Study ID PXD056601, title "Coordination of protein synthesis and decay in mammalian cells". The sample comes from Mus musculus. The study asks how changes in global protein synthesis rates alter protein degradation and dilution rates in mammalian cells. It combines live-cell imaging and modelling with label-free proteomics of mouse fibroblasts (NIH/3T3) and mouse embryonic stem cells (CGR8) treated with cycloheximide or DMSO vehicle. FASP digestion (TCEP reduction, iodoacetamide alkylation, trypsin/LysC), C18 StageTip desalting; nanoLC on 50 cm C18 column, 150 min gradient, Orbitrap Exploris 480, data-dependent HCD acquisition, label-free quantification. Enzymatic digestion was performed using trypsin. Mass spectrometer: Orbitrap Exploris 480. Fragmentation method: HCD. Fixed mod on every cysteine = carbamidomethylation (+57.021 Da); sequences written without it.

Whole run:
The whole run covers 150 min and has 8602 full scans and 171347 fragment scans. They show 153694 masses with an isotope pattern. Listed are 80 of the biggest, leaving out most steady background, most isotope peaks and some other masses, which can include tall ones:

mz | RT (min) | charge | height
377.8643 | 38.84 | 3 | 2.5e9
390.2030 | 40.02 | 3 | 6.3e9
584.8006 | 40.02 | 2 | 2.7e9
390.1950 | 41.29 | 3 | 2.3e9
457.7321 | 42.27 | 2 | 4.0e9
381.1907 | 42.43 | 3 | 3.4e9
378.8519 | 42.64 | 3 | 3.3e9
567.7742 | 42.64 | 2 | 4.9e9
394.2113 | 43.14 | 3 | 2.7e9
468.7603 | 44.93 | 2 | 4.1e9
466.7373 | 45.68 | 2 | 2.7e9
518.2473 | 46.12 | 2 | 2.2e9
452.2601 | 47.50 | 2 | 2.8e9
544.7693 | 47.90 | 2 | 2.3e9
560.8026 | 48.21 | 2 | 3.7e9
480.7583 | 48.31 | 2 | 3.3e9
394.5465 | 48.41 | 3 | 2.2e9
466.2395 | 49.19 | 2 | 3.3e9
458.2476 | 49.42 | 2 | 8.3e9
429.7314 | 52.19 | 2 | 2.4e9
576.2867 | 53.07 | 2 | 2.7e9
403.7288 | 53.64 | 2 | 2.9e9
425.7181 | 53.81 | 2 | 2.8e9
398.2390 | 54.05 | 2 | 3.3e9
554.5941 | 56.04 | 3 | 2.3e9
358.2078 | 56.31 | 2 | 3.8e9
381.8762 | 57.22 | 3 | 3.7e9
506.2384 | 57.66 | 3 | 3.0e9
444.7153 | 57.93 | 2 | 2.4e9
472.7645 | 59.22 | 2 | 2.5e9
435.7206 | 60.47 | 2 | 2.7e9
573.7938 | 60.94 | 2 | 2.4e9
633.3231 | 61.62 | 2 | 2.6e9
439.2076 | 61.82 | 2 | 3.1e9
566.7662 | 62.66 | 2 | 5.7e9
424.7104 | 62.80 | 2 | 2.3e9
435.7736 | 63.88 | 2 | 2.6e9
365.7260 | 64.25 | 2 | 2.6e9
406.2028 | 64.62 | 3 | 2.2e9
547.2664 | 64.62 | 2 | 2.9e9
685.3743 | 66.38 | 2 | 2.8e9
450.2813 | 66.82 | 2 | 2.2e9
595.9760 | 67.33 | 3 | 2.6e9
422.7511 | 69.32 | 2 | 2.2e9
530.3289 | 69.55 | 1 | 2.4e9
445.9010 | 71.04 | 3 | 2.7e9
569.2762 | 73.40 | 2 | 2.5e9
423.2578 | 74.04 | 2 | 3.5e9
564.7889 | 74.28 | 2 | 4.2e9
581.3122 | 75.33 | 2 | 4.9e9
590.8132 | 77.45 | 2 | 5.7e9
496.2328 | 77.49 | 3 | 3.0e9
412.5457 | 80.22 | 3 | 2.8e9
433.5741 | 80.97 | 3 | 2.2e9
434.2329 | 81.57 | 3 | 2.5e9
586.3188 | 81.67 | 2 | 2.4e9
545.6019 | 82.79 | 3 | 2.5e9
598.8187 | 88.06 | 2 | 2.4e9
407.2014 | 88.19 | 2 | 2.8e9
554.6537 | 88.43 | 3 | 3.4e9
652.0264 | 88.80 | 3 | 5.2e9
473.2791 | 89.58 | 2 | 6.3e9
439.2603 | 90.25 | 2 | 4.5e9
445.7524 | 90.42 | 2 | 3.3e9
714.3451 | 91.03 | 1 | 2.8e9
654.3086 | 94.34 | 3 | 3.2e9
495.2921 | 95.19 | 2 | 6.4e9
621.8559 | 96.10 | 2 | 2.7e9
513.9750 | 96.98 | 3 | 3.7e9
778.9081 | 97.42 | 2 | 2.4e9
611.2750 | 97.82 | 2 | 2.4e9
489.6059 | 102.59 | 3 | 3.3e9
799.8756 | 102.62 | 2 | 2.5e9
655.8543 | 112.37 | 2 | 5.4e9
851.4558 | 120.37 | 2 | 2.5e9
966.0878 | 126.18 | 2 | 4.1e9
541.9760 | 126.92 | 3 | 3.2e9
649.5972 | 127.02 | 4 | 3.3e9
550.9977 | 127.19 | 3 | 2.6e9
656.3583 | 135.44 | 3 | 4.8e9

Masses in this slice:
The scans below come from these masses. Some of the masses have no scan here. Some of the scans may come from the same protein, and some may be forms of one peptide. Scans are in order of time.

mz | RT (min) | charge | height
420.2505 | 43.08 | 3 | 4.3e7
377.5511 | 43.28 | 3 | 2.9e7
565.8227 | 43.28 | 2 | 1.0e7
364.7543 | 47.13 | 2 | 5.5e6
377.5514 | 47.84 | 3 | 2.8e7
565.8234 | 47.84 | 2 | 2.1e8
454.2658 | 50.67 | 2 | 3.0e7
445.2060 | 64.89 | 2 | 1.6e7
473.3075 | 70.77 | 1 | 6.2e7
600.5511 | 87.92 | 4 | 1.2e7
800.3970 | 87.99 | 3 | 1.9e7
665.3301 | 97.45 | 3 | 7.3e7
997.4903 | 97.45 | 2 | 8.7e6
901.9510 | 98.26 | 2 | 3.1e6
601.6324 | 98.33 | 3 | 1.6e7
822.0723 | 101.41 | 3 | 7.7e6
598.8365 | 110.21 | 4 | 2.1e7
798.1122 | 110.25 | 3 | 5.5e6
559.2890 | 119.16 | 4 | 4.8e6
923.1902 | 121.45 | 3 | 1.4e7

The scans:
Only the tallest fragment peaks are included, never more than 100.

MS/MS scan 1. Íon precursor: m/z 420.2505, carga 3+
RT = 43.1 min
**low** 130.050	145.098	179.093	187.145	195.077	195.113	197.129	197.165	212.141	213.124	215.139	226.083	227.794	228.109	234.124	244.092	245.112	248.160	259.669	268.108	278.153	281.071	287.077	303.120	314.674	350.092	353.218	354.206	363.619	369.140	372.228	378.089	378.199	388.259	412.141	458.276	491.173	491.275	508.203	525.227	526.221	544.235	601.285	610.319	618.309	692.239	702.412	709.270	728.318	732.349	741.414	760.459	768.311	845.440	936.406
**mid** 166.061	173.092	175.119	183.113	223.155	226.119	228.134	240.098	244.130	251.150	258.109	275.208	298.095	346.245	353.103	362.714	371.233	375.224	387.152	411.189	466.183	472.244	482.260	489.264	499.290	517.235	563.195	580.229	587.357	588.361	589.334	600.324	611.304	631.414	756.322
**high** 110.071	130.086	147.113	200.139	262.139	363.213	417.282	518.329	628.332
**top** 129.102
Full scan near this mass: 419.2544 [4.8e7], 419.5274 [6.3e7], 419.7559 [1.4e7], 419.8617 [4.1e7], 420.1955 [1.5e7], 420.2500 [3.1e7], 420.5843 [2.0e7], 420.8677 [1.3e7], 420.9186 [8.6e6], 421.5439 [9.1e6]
Peptide candidates:
1. KIEQELTAAKK (99%)
Protein: Charged multivesicular body protein 4b (Chmp4b, Q9D8B3)
Explained peaks:
* 129.10 = y(1)-H2O
* 130.09 = y(1)-NH3
* 147.11 = y(1)
* 226.12 = TAA-H2O internal
* 244.13 = TAA internal
* 259.67 = y(5)^2
* 275.21 = y(2)
* 346.25 = y(3)
* 353.22 = b(3)-H2O
* 354.21 = b(3)-NH3
* 369.14 = EQE-H2O internal
* 371.23 = b(3)
* 387.15 = EQE internal
* 417.28 = y(4)
* 472.24 = QELT internal
* 482.26 = b(4)-NH3
* 499.29 = b(4)
* 518.33 = y(5)
* 610.32 = b(5)-H2O
* 611.30 = b(5)-NH3
* 628.33 = b(5)
* 631.41 = y(6)
* 741.41 = b(6)
* 760.46 = y(7)
Further peaks fit a co-eluting peptide: NCHLNENIDK, 3+, precursor 419.53. Ions: y(2) 262.14, y(3) 375.22, b(3) 412.14, y(4) 489.26, b(4) 525.23, y(5) 618.31, y(6) 732.35, b(6) 768.31, y(7) 845.44

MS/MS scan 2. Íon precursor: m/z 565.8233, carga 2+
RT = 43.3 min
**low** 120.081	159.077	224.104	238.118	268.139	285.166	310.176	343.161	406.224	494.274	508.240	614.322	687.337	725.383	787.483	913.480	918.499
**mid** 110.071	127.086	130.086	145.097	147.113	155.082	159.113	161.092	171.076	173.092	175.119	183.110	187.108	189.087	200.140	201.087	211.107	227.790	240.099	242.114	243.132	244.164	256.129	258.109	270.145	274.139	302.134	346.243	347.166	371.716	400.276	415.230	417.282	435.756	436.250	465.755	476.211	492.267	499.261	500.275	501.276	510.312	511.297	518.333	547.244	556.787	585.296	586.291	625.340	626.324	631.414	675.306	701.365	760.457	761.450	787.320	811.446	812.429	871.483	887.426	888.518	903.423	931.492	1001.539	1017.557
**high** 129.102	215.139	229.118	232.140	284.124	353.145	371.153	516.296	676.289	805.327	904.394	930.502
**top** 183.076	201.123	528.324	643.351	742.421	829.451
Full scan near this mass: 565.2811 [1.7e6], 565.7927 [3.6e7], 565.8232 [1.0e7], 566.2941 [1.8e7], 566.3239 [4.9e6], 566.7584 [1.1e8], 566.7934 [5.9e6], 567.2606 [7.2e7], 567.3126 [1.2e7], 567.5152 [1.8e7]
Against scan 1, this peptide measures about 128.10 Da lighter. Recurring here: that scan's y(1), y(3), y(4), y(5), y(6) and y(7). Moved by the same mass: that scan's b(3) to 243.13 (b(2) here).
Peptide candidates:
1. IEQELTAAKK (90%)
Protein: Charged multivesicular body protein 4b (Chmp4b, Q9D8B3)
Explained peaks:
* 129.10 = y(1)-H2O
* 130.09 = y(1)-NH3
* 147.11 = y(1)
* 215.14 = a(2)
* 243.13 = b(2)
* 346.24 = y(3)
* 417.28 = y(4)
* 435.76 = y(8)-H2O^2
* 436.25 = y(8)-NH3^2
* 500.28 = y(9)-H2O^2
* 518.33 = y(5)
* 631.41 = y(6)
* 760.46 = y(7)
* 871.48 = y(8)-NH3
* 888.52 = y(8)
* 1017.56 = y(9)

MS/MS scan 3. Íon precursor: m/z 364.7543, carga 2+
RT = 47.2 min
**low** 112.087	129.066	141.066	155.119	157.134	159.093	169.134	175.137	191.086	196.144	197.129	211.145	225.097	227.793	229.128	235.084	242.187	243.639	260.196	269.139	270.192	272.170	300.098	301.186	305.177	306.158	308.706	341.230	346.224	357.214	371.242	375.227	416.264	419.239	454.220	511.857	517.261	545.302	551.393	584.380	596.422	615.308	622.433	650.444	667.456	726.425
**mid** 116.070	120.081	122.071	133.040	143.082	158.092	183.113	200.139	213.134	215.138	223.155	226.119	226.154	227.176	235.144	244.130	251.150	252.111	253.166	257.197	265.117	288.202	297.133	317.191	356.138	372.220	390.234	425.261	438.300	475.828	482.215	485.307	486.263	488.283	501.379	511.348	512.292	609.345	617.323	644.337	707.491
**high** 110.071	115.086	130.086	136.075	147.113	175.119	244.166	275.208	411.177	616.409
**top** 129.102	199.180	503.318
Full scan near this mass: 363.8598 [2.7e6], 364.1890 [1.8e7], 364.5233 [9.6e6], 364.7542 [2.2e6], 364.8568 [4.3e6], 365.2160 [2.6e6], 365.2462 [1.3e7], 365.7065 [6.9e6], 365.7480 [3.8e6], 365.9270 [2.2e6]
Peptide candidates: unassigned

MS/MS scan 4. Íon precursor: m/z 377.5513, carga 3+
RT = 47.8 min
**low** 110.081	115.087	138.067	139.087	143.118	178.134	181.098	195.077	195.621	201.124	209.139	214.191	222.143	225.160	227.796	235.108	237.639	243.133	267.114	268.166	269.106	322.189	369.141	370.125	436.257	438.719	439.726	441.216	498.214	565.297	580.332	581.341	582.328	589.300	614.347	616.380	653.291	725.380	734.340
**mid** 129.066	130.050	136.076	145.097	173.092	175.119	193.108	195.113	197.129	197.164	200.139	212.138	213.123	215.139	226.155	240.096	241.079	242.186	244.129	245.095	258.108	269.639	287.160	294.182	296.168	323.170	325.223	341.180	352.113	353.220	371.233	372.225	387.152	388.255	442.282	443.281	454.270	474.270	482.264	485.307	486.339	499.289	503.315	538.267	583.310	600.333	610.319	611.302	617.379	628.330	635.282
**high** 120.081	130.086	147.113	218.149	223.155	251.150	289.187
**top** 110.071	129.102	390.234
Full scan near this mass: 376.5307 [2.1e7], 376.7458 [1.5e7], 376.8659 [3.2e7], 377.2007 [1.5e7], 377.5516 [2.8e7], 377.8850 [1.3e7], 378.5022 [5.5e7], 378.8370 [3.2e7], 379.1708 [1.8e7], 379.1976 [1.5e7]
Relative to scan 1, this peptide measures about 128.10 Da lighter. Recurring here: that scan's b(4), b(5) and y(1). Moved by the same mass, divided by the ion's charge: scan 1's y(3) to 218.15 (y(2) here), y(4) to 289.19 (y(3) here), y(5) to 390.23 (y(4) here), y(5)^2 to 195.62 (y(4)^2 here), y(6) to 503.32 (y(5) here).
Peptide candidates:
1. KIEQELTAAK (99%)
Protein: Charged multivesicular body protein 4b (Chmp4b, Q9D8B3)
Explained peaks:
* 129.10 = y(1)-H2O
* 130.09 = y(1)-NH3
* 145.10 = y(3)^2
* 147.11 = y(1)
* 195.62 = y(4)^2
* 200.14 = y(2)-H2O
* 201.12 = y(2)-NH3
* 214.19 = a(2)
* 218.15 = y(2)
* 225.16 = b(2)-NH3
* 242.19 = b(2)
* 244.13 = TAA internal
* 289.19 = y(3)
* 353.22 = b(3)-H2O
* 369.14 = EQE-H2O internal
* 372.23 = y(4)-H2O
* 387.15 = EQE internal
* 390.23 = y(4)
* 482.26 = b(4)-NH3
* 485.31 = y(5)-H2O
* 499.29 = b(4)
* 503.32 = y(5)
* 600.33 = a(5)
* 610.32 = b(5)-H2O
* 611.30 = b(5)-NH3
* 614.35 = y(6)-H2O
* 628.33 = b(5)

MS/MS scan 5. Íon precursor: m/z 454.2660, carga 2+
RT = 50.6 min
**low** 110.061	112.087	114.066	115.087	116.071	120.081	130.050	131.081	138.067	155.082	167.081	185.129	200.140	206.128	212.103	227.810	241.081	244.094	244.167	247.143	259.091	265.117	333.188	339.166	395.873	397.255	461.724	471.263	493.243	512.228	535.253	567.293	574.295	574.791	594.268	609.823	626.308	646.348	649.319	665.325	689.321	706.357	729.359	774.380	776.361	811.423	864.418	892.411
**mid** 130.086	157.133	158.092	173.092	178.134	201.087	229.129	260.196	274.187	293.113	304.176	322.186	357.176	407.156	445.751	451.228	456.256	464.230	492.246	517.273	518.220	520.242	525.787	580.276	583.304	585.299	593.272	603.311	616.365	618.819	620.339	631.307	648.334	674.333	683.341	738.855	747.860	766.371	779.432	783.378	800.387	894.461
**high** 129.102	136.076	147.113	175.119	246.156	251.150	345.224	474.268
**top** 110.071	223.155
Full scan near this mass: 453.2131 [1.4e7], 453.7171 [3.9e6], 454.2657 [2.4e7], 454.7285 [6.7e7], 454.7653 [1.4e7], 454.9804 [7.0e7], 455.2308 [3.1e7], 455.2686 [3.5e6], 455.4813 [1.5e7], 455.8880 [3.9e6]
Peptide candidates:
1. KYENILK (99%)
Protein: Arfaptin-1 (Arfip1, G5E8V9)
Explained peaks:
* 129.10 = y(1)-H2O
* 130.09 = y(1)-NH3
* 136.08 = imm(Y)
* 147.11 = y(1)
* 244.17 = y(4)^2
* 260.20 = y(2)
* 445.75 = p-NH3^2
* 518.22 = b(4)-NH3
* 535.25 = b(4)
* 616.37 = y(5)
* 620.34 = a(5)
* 631.31 = b(5)-NH3
* 648.33 = b(5)
* 779.43 = y(6)
Further peaks fit a co-eluting peptide: HIAEEADRKYEEVAR, 4+, precursor 454.73. Ions: y(1) 175.12, y(2) 246.16, b(2) 251.15, b(3) 322.19, y(3) 345.22, b(4) 451.23, y(4) 474.27, b(5) 580.28, y(5) 603.31, y(6) 766.37, y(7) 894.46

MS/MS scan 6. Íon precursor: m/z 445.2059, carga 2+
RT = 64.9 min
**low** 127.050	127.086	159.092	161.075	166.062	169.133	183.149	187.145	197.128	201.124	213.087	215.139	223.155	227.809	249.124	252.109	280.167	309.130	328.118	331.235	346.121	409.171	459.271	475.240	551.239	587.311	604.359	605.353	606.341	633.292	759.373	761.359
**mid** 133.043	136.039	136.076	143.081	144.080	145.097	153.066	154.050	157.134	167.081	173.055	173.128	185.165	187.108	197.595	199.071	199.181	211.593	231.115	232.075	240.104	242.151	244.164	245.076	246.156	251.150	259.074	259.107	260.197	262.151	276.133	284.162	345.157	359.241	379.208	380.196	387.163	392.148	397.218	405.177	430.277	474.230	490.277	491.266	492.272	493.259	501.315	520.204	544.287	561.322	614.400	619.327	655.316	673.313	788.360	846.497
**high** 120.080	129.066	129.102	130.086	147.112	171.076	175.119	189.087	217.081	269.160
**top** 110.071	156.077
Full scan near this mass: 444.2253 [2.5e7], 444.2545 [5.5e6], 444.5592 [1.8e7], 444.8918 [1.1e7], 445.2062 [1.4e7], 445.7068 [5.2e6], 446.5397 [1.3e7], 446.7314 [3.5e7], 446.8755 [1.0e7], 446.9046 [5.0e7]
Peptide candidates: unknown

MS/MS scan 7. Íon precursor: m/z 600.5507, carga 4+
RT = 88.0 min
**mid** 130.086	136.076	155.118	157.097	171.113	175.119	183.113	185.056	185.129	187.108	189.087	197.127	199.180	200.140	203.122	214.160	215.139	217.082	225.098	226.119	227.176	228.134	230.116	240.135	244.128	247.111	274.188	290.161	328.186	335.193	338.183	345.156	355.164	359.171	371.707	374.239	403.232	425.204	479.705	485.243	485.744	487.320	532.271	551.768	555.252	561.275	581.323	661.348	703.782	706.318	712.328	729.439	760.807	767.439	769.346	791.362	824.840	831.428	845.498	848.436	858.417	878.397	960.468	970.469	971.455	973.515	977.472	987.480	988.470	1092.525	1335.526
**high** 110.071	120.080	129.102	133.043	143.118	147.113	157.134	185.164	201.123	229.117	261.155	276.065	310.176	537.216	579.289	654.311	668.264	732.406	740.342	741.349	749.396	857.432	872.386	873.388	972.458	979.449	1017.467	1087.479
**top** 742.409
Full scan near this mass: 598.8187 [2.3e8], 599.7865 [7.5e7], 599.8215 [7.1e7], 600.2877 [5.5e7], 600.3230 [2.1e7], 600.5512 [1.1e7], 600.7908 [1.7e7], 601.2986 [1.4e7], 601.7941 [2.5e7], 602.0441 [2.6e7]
Peptide candidates:
1. HSLPSGLGLSETQITSHGFDSTK (99%)
Protein: Arfaptin-1 (Arfip1, G5E8V9)
Explained peaks:
* 110.07 = imm(H)
* 120.08 = imm(F)
* 129.10 = y(1)-H2O
* 130.09 = y(1)-NH3
* 147.11 = y(1)
* 225.10 = b(2)
* 335.19 = y(3)
* 338.18 = b(3)
* 561.28 = b(6)-H2O
* 579.29 = b(6)
* 654.31 = y(6)
* 749.40 = b(8)
* 791.36 = y(7)
* 878.40 = y(8)
* 979.45 = y(9)
* 1092.53 = y(10)

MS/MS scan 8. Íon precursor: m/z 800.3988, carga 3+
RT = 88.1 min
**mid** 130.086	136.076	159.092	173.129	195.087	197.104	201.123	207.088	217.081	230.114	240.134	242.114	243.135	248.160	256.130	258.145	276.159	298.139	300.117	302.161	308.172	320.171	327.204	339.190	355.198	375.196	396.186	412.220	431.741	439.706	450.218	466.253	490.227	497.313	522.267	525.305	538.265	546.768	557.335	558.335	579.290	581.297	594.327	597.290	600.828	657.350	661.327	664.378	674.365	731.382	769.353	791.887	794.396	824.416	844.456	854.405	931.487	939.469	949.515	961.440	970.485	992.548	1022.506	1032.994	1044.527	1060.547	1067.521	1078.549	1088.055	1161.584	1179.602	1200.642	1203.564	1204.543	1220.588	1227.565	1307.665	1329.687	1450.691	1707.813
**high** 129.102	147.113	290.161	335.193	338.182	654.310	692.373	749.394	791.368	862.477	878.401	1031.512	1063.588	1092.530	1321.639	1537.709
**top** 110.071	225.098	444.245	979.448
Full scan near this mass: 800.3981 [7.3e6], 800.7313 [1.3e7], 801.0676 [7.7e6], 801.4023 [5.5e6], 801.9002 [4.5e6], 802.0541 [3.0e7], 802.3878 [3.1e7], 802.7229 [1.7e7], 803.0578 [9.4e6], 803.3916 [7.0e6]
Same neutral mass as scan 7, in a different charge state and at about the same time. Shared peaks include scan 7's b(8), y(1), y(3), y(6), y(7), y(8), y(9) and y(10).
Peptide candidates:
1. HSLPSGLGLSETQITSHGFDSTK (99%)
Protein: Arfaptin-1 (Arfip1, G5E8V9)
Explained peaks:
* 110.07 = imm(H)
* 129.10 = y(1)-H2O
* 130.09 = y(1)-NH3
* 147.11 = y(1)
* 159.09 = y(3)-H2O^2
* 173.13 = SL-CO internal
* 195.09 = HG internal
* 197.10 = a(2)
* 201.12 = SL internal
* 207.09 = b(2)-H2O
* 217.08 = SE internal
* 225.10 = b(2)
* 230.11 = TQ internal
* 240.13 = SGL-H2O internal
* 242.11 = PSG internal
* 248.16 = y(2)
* 258.15 = SGL internal
* 320.17 = b(3)-H2O
* 335.19 = y(3)
* 338.18 = b(3)
* 355.20 = LPSG internal
* 375.20 = b(8)^2
* 396.19 = y(7)^2
* 412.22 = PSGLG internal
* 431.74 = b(9)^2
* 439.71 = y(8)^2
* 444.25 = TQIT internal
* 450.22 = y(4)
* 466.25 = b(10)-H2O^2
* 490.23 = y(9)^2
* 522.27 = b(5)
* 525.31 = PSGLGL internal
* 538.27 = y(10)-NH3^2
* 546.77 = y(10)^2
* 579.29 = b(6)
* 581.30 = b(12)-H2O^2
* 597.29 = y(5)
* 654.31 = y(6)
* 661.33 = y(12)^2
* 664.38 = a(7)
* 674.37 = b(7)-H2O
* 692.37 = b(7)
* 731.38 = b(8)-H2O
* 749.39 = b(8)
* 769.35 = y(14)^2
* 791.37 = y(7)
* 794.40 = p-H2O^3
* 844.46 = b(9)-H2O
* 854.41 = y(16)^2
* 862.48 = b(9)
* 878.40 = y(8)
* 931.49 = b(10)-H2O
* 939.47 = y(18)^2
* 949.52 = b(10)
* 961.44 = y(9)-H2O
* 979.45 = y(9)
* 1022.51 = y(20)-H2O^2
* 1031.51 = y(20)^2
* 1032.99 = b(20)^2
* 1060.55 = b(11)-H2O
* 1067.52 = b(21)-H2O^2
* 1078.55 = b(11)
* 1088.06 = y(21)^2
* 1092.53 = y(10)
* 1161.58 = b(12)-H2O
* 1179.60 = b(12)
* 1203.56 = y(11)-NH3
* 1220.59 = y(11)
* 1307.67 = b(13)
* 1321.64 = y(12)
* 1450.69 = y(13)
* 1537.71 = y(14)
* 1707.81 = y(16)

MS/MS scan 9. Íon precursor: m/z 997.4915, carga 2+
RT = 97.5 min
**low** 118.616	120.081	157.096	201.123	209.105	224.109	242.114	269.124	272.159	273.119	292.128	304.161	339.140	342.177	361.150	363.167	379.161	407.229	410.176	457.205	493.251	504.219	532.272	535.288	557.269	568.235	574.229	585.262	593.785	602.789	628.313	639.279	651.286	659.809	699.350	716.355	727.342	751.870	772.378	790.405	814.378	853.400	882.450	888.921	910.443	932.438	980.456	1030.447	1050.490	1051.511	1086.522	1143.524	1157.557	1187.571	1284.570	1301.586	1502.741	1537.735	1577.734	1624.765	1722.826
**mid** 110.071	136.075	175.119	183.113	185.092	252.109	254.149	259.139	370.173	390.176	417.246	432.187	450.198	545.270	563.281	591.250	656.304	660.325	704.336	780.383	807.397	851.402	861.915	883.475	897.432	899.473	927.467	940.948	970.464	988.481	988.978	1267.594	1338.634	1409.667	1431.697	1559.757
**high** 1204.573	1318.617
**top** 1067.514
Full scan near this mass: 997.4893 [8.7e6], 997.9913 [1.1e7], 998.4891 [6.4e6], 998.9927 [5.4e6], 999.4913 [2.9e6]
Peptide candidates:
1. ISAYGALNHPYFQDLER (99%)
Protein: Cyclin-dependent kinase 6 (Cdk6, Q64261)
Explained peaks:
* 110.07 = imm(H)
* 120.08 = imm(F)
* 136.08 = imm(Y)
* 175.12 = y(1)
* 183.11 = b(2)-H2O
* 201.12 = b(2)
* 252.11 = NH internal
* 254.15 = b(3)-H2O
* 272.16 = b(3)
* 292.13 = AYG internal
* 304.16 = y(2)
* 363.17 = AYGA internal
* 379.16 = SAYG internal
* 417.25 = y(3)
* 532.27 = y(4)
* 535.29 = a(6)
* 545.27 = b(6)-H2O
* 563.28 = b(6)
* 593.79 = y(9)-H2O^2
* 602.79 = y(9)^2
* 659.81 = y(10)^2
* 660.33 = y(5)
* 716.36 = y(11)^2
* 751.87 = y(12)^2
* 780.38 = y(13)^2
* 790.41 = b(8)
* 807.40 = y(6)
* 853.40 = y(14)-NH3^2
* 861.92 = y(14)^2
* 888.92 = y(15)-NH3^2
* 897.43 = y(15)^2
* 899.47 = a(9)
* 910.44 = b(16)^2
* 927.47 = b(9)
* 932.44 = y(16)-NH3^2
* 940.95 = y(16)^2
* 970.46 = y(7)
* 988.48 = p-H2O^2
* 988.98 = p-NH3^2
* 1050.49 = y(8)-NH3
* 1067.51 = y(8)
* 1204.57 = y(9)
* 1301.59 = y(10)-NH3
* 1318.62 = y(10)
* 1431.70 = y(11)
* 1502.74 = y(12)
* 1559.76 = y(13)
* 1577.73 = b(14)
* 1722.83 = y(14)

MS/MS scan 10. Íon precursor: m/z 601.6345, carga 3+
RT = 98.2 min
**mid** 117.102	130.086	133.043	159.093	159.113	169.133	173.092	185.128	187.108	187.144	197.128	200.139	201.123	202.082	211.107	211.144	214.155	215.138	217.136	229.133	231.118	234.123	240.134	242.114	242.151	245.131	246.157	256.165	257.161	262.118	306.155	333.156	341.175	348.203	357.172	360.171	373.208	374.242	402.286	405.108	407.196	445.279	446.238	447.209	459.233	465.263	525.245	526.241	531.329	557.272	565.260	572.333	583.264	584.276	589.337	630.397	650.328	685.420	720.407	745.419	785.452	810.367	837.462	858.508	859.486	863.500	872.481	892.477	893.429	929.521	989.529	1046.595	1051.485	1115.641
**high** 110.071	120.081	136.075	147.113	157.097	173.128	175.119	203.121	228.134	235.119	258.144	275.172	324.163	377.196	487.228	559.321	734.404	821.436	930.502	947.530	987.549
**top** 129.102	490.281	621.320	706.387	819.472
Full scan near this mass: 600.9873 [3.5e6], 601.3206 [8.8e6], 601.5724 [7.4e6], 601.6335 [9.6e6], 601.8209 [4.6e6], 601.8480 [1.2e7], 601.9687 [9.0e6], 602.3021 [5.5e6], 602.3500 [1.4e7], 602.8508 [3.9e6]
Peptide candidates:
1. SVHYPPETASIMLMAR (99%)
Protein: Protein-lysine N-trimethyltransferase SMYD5 (Smyd5, Q3TYX3)
Explained peaks:
* 110.07 = imm(H)
* 136.08 = imm(Y)
* 159.11 = a(2)
* 175.12 = y(1)
* 187.11 = b(2)
* 246.16 = y(2)
* 306.16 = b(3)-H2O
* 324.16 = b(3)
* 341.18 = b(6)^2
* 360.17 = y(3)-NH3
* 373.21 = TASI internal
* 377.20 = y(3)
* 447.21 = b(8)-H2O^2
* 459.23 = a(4)
* 487.23 = b(4)
* 490.28 = y(4)
* 526.24 = b(10)-H2O^2
* 584.28 = b(5)
* 621.32 = y(5)
* 650.33 = y(12)-NH3^2
* 734.40 = y(6)
* 821.44 = y(7)
* 892.48 = y(8)
* 1051.49 = b(10)-H2O
Further peaks fit a co-eluting peptide: GVVQLFNAVQK, 2+, precursor 601.85. Ions: y(1) 147.11, b(2) 157.10, b(3) 256.17, y(2) 275.17, y(3) 374.24, y(4) 445.28, y(5) 559.32, y(6) 706.39, y(7) 819.47, y(8) 947.53, y(9) 1046.60

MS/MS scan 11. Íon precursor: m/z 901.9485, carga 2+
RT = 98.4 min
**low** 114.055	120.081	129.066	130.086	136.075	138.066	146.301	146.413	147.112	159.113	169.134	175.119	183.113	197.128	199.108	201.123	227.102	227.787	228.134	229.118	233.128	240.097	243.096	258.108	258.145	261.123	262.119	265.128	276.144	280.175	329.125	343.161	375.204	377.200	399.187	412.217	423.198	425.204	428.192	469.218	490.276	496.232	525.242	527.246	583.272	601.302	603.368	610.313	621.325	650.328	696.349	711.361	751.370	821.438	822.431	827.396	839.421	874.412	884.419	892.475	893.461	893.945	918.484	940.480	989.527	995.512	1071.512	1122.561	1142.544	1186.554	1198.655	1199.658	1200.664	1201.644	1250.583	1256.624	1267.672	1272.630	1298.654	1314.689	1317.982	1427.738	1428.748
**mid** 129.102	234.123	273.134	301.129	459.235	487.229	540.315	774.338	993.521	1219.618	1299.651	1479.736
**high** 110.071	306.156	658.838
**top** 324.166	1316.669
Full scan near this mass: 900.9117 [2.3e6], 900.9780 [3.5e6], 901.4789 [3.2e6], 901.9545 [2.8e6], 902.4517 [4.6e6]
The same neutral mass as scan 10, at another charge and at about the same time. The peaks in common include scan 10's b(3), b(4), y(1), y(3), y(4), y(5), y(7) and y(8).
Peptide candidates:
1. SVHYPPETASIMLMAR (99%)
Protein: Protein-lysine N-trimethyltransferase SMYD5 (Smyd5, Q3TYX3)
Explained peaks:
* 110.07 = imm(H)
* 136.08 = imm(Y)
* 159.11 = a(2)
* 175.12 = y(1)
* 183.11 = SI-H2O internal
* 199.11 = PE-CO internal
* 201.12 = SI internal
* 227.10 = PE internal
* 233.13 = YP-CO internal
* 261.12 = YP internal
* 273.13 = HY-CO internal
* 301.13 = HY internal
* 306.16 = b(3)-H2O
* 324.17 = b(3)
* 377.20 = y(3)
* 399.19 = PETA internal
* 425.20 = PPET internal
* 459.24 = a(4)
* 469.22 = b(4)-H2O
* 487.23 = b(4)
* 490.28 = y(4)
* 583.27 = PPETAS internal
* 601.30 = y(11)-H2O^2
* 610.31 = y(11)^2
* 621.33 = y(5)
* 650.33 = y(12)-NH3^2
* 658.84 = y(12)^2
* 821.44 = y(7)
* 892.48 = y(8)
* 993.52 = y(9)
* 1122.56 = y(10)
* 1219.62 = y(11)
* 1298.65 = y(12)-H2O
* 1299.65 = y(12)-NH3
* 1316.67 = y(12)
* 1479.74 = y(13)

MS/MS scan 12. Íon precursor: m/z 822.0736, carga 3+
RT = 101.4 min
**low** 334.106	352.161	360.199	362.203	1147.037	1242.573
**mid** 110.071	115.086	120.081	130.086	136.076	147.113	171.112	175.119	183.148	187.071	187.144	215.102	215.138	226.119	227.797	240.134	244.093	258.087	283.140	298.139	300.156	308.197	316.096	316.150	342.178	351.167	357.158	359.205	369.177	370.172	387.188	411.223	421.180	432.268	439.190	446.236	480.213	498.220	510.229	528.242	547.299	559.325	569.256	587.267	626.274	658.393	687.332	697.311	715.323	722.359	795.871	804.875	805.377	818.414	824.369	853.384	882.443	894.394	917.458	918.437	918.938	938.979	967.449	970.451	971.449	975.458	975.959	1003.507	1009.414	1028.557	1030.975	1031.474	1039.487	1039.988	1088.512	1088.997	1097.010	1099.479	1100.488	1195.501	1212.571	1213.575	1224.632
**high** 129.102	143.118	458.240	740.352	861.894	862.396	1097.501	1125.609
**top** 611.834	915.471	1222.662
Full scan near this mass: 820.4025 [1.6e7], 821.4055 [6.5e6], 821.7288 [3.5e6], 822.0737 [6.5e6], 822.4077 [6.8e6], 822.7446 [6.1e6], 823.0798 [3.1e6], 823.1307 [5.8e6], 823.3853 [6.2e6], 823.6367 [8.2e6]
Peptide candidates:
1. EGVTEAGAPQGSSAPPLPCVLSPSR (99%)
Protein: Arfaptin-1 (Arfip1, G5E8V9)
Explained peaks:
* 175.12 = y(1)
* 187.07 = b(2)
* 226.12 = GAP internal
* 283.14 = PQG internal
* 308.20 = PPL internal
* 342.18 = y(3)-NH3
* 357.16 = PCV internal
* 359.21 = y(3)
* 369.18 = b(4)-H2O
* 370.17 = PQGS internal
* 387.19 = b(4)
* 446.24 = y(4)
* 458.24 = y(8)^2
* 498.22 = b(5)-H2O
* 528.24 = PQGSSA internal
* 559.33 = y(5)
* 569.26 = b(6)-H2O
* 587.27 = b(6)
* 611.83 = y(11)^2
* 626.27 = b(7)-H2O
* 658.39 = y(6)
* 687.33 = a(8)
* 697.31 = b(8)-H2O
* 715.32 = b(8)
* 818.41 = y(7)
* 915.47 = y(8)
* 1028.56 = y(9)
* 1125.61 = y(10)
* 1222.66 = y(11)
Further peaks fit a co-eluting peptide: DSMIWDCTCIGAGR, 2+, precursor 821.34. Ions: b(3) 334.11, y(4) 360.20, y(8) 894.39, y(9) 1009.41, y(10) 1195.50

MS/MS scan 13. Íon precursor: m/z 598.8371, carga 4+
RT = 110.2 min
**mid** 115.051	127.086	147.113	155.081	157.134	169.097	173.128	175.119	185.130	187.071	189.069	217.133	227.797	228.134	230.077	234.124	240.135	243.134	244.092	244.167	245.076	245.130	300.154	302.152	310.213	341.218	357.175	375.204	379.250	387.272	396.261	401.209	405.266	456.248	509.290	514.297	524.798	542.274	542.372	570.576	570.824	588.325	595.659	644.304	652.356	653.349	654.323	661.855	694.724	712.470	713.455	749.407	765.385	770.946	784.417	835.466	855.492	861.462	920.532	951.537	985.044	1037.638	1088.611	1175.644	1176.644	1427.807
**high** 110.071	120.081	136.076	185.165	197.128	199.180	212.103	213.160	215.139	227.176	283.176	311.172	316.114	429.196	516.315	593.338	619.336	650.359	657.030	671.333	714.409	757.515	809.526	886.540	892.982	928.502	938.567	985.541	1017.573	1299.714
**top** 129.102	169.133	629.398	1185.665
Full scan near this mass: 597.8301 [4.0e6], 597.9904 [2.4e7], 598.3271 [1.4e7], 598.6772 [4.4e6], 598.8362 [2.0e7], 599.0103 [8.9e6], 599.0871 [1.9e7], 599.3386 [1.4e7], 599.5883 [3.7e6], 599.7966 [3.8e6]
Peptide candidates:
1. GGPVILADEIKNPAMEKLELVR (99%)
Protein: Arfaptin-1 (Arfip1, G5E8V9)
Explained peaks:
* 115.05 = b(2)
* 175.12 = y(1)
* 212.10 = b(3)
* 283.18 = a(4)
* 300.15 = LAD internal
* 310.21 = PVI internal
* 311.17 = b(4)
* 316.11 = ADE internal
* 379.25 = y(6)^2
* 387.27 = y(3)
* 429.20 = LADE internal
* 509.29 = y(8)^2
* 514.30 = y(13)^3
* 516.32 = y(4)
* 593.34 = y(10)^2
* 595.66 = y(15)^3
* 619.34 = y(16)^3
* 629.40 = y(5)
* 650.36 = y(11)^2
* 657.03 = y(17)^3
* 694.72 = y(18)^3
* 714.41 = y(12)^2
* 770.95 = y(13)^2
* 835.47 = y(14)^2
* 886.54 = y(7)
* 892.98 = y(15)^2
* 928.50 = y(16)^2
* 985.04 = y(17)^2
* 985.54 = y(17)^2 isotope
* 1017.57 = y(8)
* 1088.61 = y(9)
* 1185.67 = y(10)
* 1299.71 = y(11)
* 1427.81 = y(12)

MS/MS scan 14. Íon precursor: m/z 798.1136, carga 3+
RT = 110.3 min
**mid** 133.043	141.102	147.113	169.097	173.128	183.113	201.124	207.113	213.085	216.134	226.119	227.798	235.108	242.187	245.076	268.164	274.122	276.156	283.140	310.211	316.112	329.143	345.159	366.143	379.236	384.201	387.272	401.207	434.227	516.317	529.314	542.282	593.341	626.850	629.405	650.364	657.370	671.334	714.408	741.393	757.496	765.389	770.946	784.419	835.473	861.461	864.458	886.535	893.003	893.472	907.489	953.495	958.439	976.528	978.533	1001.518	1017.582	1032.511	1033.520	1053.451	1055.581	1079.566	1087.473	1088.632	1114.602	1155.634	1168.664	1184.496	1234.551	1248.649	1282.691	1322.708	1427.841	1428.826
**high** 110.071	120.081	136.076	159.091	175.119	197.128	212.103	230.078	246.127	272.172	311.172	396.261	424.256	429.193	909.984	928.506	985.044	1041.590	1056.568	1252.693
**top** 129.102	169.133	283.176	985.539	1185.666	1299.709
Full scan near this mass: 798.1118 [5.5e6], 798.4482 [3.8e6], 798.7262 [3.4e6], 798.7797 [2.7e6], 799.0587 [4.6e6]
Same neutral mass as scan 13, at another charge and at about the same time. Shared peaks include scan 13's y(10)^2, y(11), y(11)^2, y(12)^2, y(13)^2, y(14)^2, y(16)^2 and y(17)^2.
Peptide candidates:
1. GGPVILADEIKNPAMEKLELVR (99%)
Protein: Arfaptin-1 (Arfip1, G5E8V9)
Explained peaks:
* 175.12 = y(1)
* 212.10 = b(3)
* 283.14 = NPA internal
* 283.18 = a(4)
* 310.21 = PVI internal
* 311.17 = b(4)
* 387.27 = y(3)
* 396.26 = a(5)
* 424.26 = b(5)
* 516.32 = y(4)
* 593.34 = y(10)^2
* 629.41 = y(5)
* 650.36 = y(11)^2
* 714.41 = y(12)^2
* 757.50 = y(6)
* 770.95 = y(13)^2
* 835.47 = y(14)^2
* 886.54 = y(7)
* 928.51 = y(16)^2
* 976.53 = y(17)-NH3^2
* 985.04 = y(17)^2
* 985.54 = y(17)^2 isotope
* 1017.58 = y(8)
* 1041.59 = y(18)^2
* 1088.63 = y(9)
* 1185.67 = y(10)
* 1282.69 = y(11)-NH3
* 1299.71 = y(11)
Further peaks fit a co-eluting peptide: DNVCSPGGATIHALHVLESGGFR, 3+, precursor 798.73. Ions: b(2) 230.08, y(7) 765.39, y(8) 864.46, y(9) 1001.52, y(10) 1114.60, y(12) 1322.71

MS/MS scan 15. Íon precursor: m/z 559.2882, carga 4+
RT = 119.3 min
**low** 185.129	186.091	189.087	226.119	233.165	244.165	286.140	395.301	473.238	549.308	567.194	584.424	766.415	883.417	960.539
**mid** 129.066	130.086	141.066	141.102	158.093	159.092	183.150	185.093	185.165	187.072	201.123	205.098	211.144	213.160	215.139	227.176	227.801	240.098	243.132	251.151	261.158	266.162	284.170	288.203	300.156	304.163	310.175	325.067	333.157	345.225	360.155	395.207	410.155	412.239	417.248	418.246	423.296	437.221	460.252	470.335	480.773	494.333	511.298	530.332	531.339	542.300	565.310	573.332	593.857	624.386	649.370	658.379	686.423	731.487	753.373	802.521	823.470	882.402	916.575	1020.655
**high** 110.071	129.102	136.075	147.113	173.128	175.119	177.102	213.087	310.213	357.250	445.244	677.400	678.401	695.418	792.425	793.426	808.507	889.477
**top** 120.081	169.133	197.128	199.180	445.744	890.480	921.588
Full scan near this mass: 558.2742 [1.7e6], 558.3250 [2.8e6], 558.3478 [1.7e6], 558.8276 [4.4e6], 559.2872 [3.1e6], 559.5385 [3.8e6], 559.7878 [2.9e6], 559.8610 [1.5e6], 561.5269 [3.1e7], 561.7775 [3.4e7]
Peptide candidates:
1. GFQQQDSQELLHHLLDAVR (99%)
Protein: Ubiquitin carboxyl-terminal hydrolase 45 (Usp45, Q8K387)
Explained peaks:
* 110.07 = imm(H)
* 120.08 = imm(F)
* 158.09 = y(1)-NH3
* 175.12 = y(1)
* 177.10 = a(2)
* 205.10 = b(2)
* 333.16 = b(3)
* 345.23 = y(3)
* 412.24 = y(7)^2
* 460.25 = y(4)
* 480.77 = y(8)^2
* 573.33 = y(5)
* 593.86 = y(10)^2
* 649.37 = y(11)-H2O^2
* 658.38 = y(11)^2
* 686.42 = y(6)
* 960.54 = y(8)
Further peaks fit a co-eluting peptide: LLPDFLLER, 2+, precursor 558.33. Ions: b(2) 227.18, y(2) 304.16, y(3) 417.25, y(4) 530.33, y(5) 677.40, y(6) 792.43, y(7) 889.48

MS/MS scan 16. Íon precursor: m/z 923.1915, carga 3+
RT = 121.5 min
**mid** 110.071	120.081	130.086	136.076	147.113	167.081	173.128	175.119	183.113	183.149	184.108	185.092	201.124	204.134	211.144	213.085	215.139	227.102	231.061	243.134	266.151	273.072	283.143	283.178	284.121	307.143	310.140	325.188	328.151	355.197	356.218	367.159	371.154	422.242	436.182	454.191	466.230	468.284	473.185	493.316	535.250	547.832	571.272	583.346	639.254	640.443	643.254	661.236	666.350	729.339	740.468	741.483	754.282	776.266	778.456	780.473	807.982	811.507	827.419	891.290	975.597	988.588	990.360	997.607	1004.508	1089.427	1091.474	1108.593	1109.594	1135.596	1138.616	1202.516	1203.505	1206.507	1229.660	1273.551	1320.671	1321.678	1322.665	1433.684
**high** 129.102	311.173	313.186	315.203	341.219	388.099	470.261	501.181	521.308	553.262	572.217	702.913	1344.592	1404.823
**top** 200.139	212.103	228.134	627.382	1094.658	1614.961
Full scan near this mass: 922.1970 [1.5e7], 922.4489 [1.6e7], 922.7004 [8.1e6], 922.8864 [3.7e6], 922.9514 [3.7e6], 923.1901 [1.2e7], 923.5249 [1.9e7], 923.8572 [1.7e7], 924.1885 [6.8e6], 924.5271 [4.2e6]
Peptide candidates:
1. NLLEISGPETVPLPNVPSVALPSKPAK (99%)
Protein: Charged multivesicular body protein 4b (Chmp4b, Q9D8B3)
Explained peaks:
* 129.10 = y(1)-H2O
* 130.09 = y(1)-NH3
* 147.11 = y(1)
* 200.14 = a(2)
* 201.12 = y(2)-NH3
* 228.13 = b(2)
* 310.14 = PET-H2O internal
* 311.17 = PNV internal
* 313.19 = PSK internal
* 315.20 = y(3)
* 325.19 = LPN internal
* 328.15 = PET internal
* 341.22 = b(3)
* 355.20 = ISGP internal
* 356.22 = LLE internal
* 371.15 = SGPE internal
* 422.24 = PLPN internal
* 468.28 = PSVAL internal
* 470.26 = b(4)
* 521.31 = PLPNV internal
* 547.83 = y(11)^2
* 583.35 = b(5)
* 627.38 = y(6)
* 702.91 = y(14)^2
* 740.47 = y(7)
* 807.98 = y(16)^2
* 811.51 = y(8)
* 997.61 = y(10)
* 1094.66 = y(11)
* 1135.60 = b(11)-H2O
* 1404.82 = y(14)
* 1614.96 = y(16)

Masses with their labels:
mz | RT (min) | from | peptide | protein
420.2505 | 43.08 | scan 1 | KIEQELTAAKK | Chmp4b
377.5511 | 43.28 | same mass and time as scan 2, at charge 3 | IEQELTAAKK | Chmp4b
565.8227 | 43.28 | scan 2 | IEQELTAAKK | Chmp4b
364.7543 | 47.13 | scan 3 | no label | -
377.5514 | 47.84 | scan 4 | KIEQELTAAK | Chmp4b
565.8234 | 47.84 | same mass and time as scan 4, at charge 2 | KIEQELTAAK | Chmp4b
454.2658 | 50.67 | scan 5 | KYENILK | Arfip1
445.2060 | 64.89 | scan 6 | no label | -
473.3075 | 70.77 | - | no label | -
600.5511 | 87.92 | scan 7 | HSLPSGLGLSETQITSHGFDSTK | Arfip1
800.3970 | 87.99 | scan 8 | HSLPSGLGLSETQITSHGFDSTK | Arfip1
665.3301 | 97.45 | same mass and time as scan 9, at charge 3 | ISAYGALNHPYFQDLER | Cdk6
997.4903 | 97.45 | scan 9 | ISAYGALNHPYFQDLER | Cdk6
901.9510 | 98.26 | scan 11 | SVHYPPETASIMLMAR | Smyd5
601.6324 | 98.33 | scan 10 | SVHYPPETASIMLMAR | Smyd5
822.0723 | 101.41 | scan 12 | EGVTEAGAPQGSSAPPLPCVLSPSR | Arfip1
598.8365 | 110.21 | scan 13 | GGPVILADEIKNPAMEKLELVR | Arfip1
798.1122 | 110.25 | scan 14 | GGPVILADEIKNPAMEKLELVR | Arfip1
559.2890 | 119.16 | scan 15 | GFQQQDSQELLHHLLDAVR | Usp45
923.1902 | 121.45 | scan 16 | NLLEISGPETVPLPNVPSVALPSKPAK | Chmp4b

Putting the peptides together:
- Scans 1, 2, 4 and 16: 4 peptides of Charged multivesicular body protein 4b (Chmp4b, Q9D8B3). These scans cover residues 46-56 and 179-205 of its 224 residues.
- Scans 5, 7, 8, 12, 13 and 14: 4 peptides of Arfaptin-1 (Arfip1, G5E8V9). These scans cover residues 35-82, 108-129 and 171-177 of its 373 residues.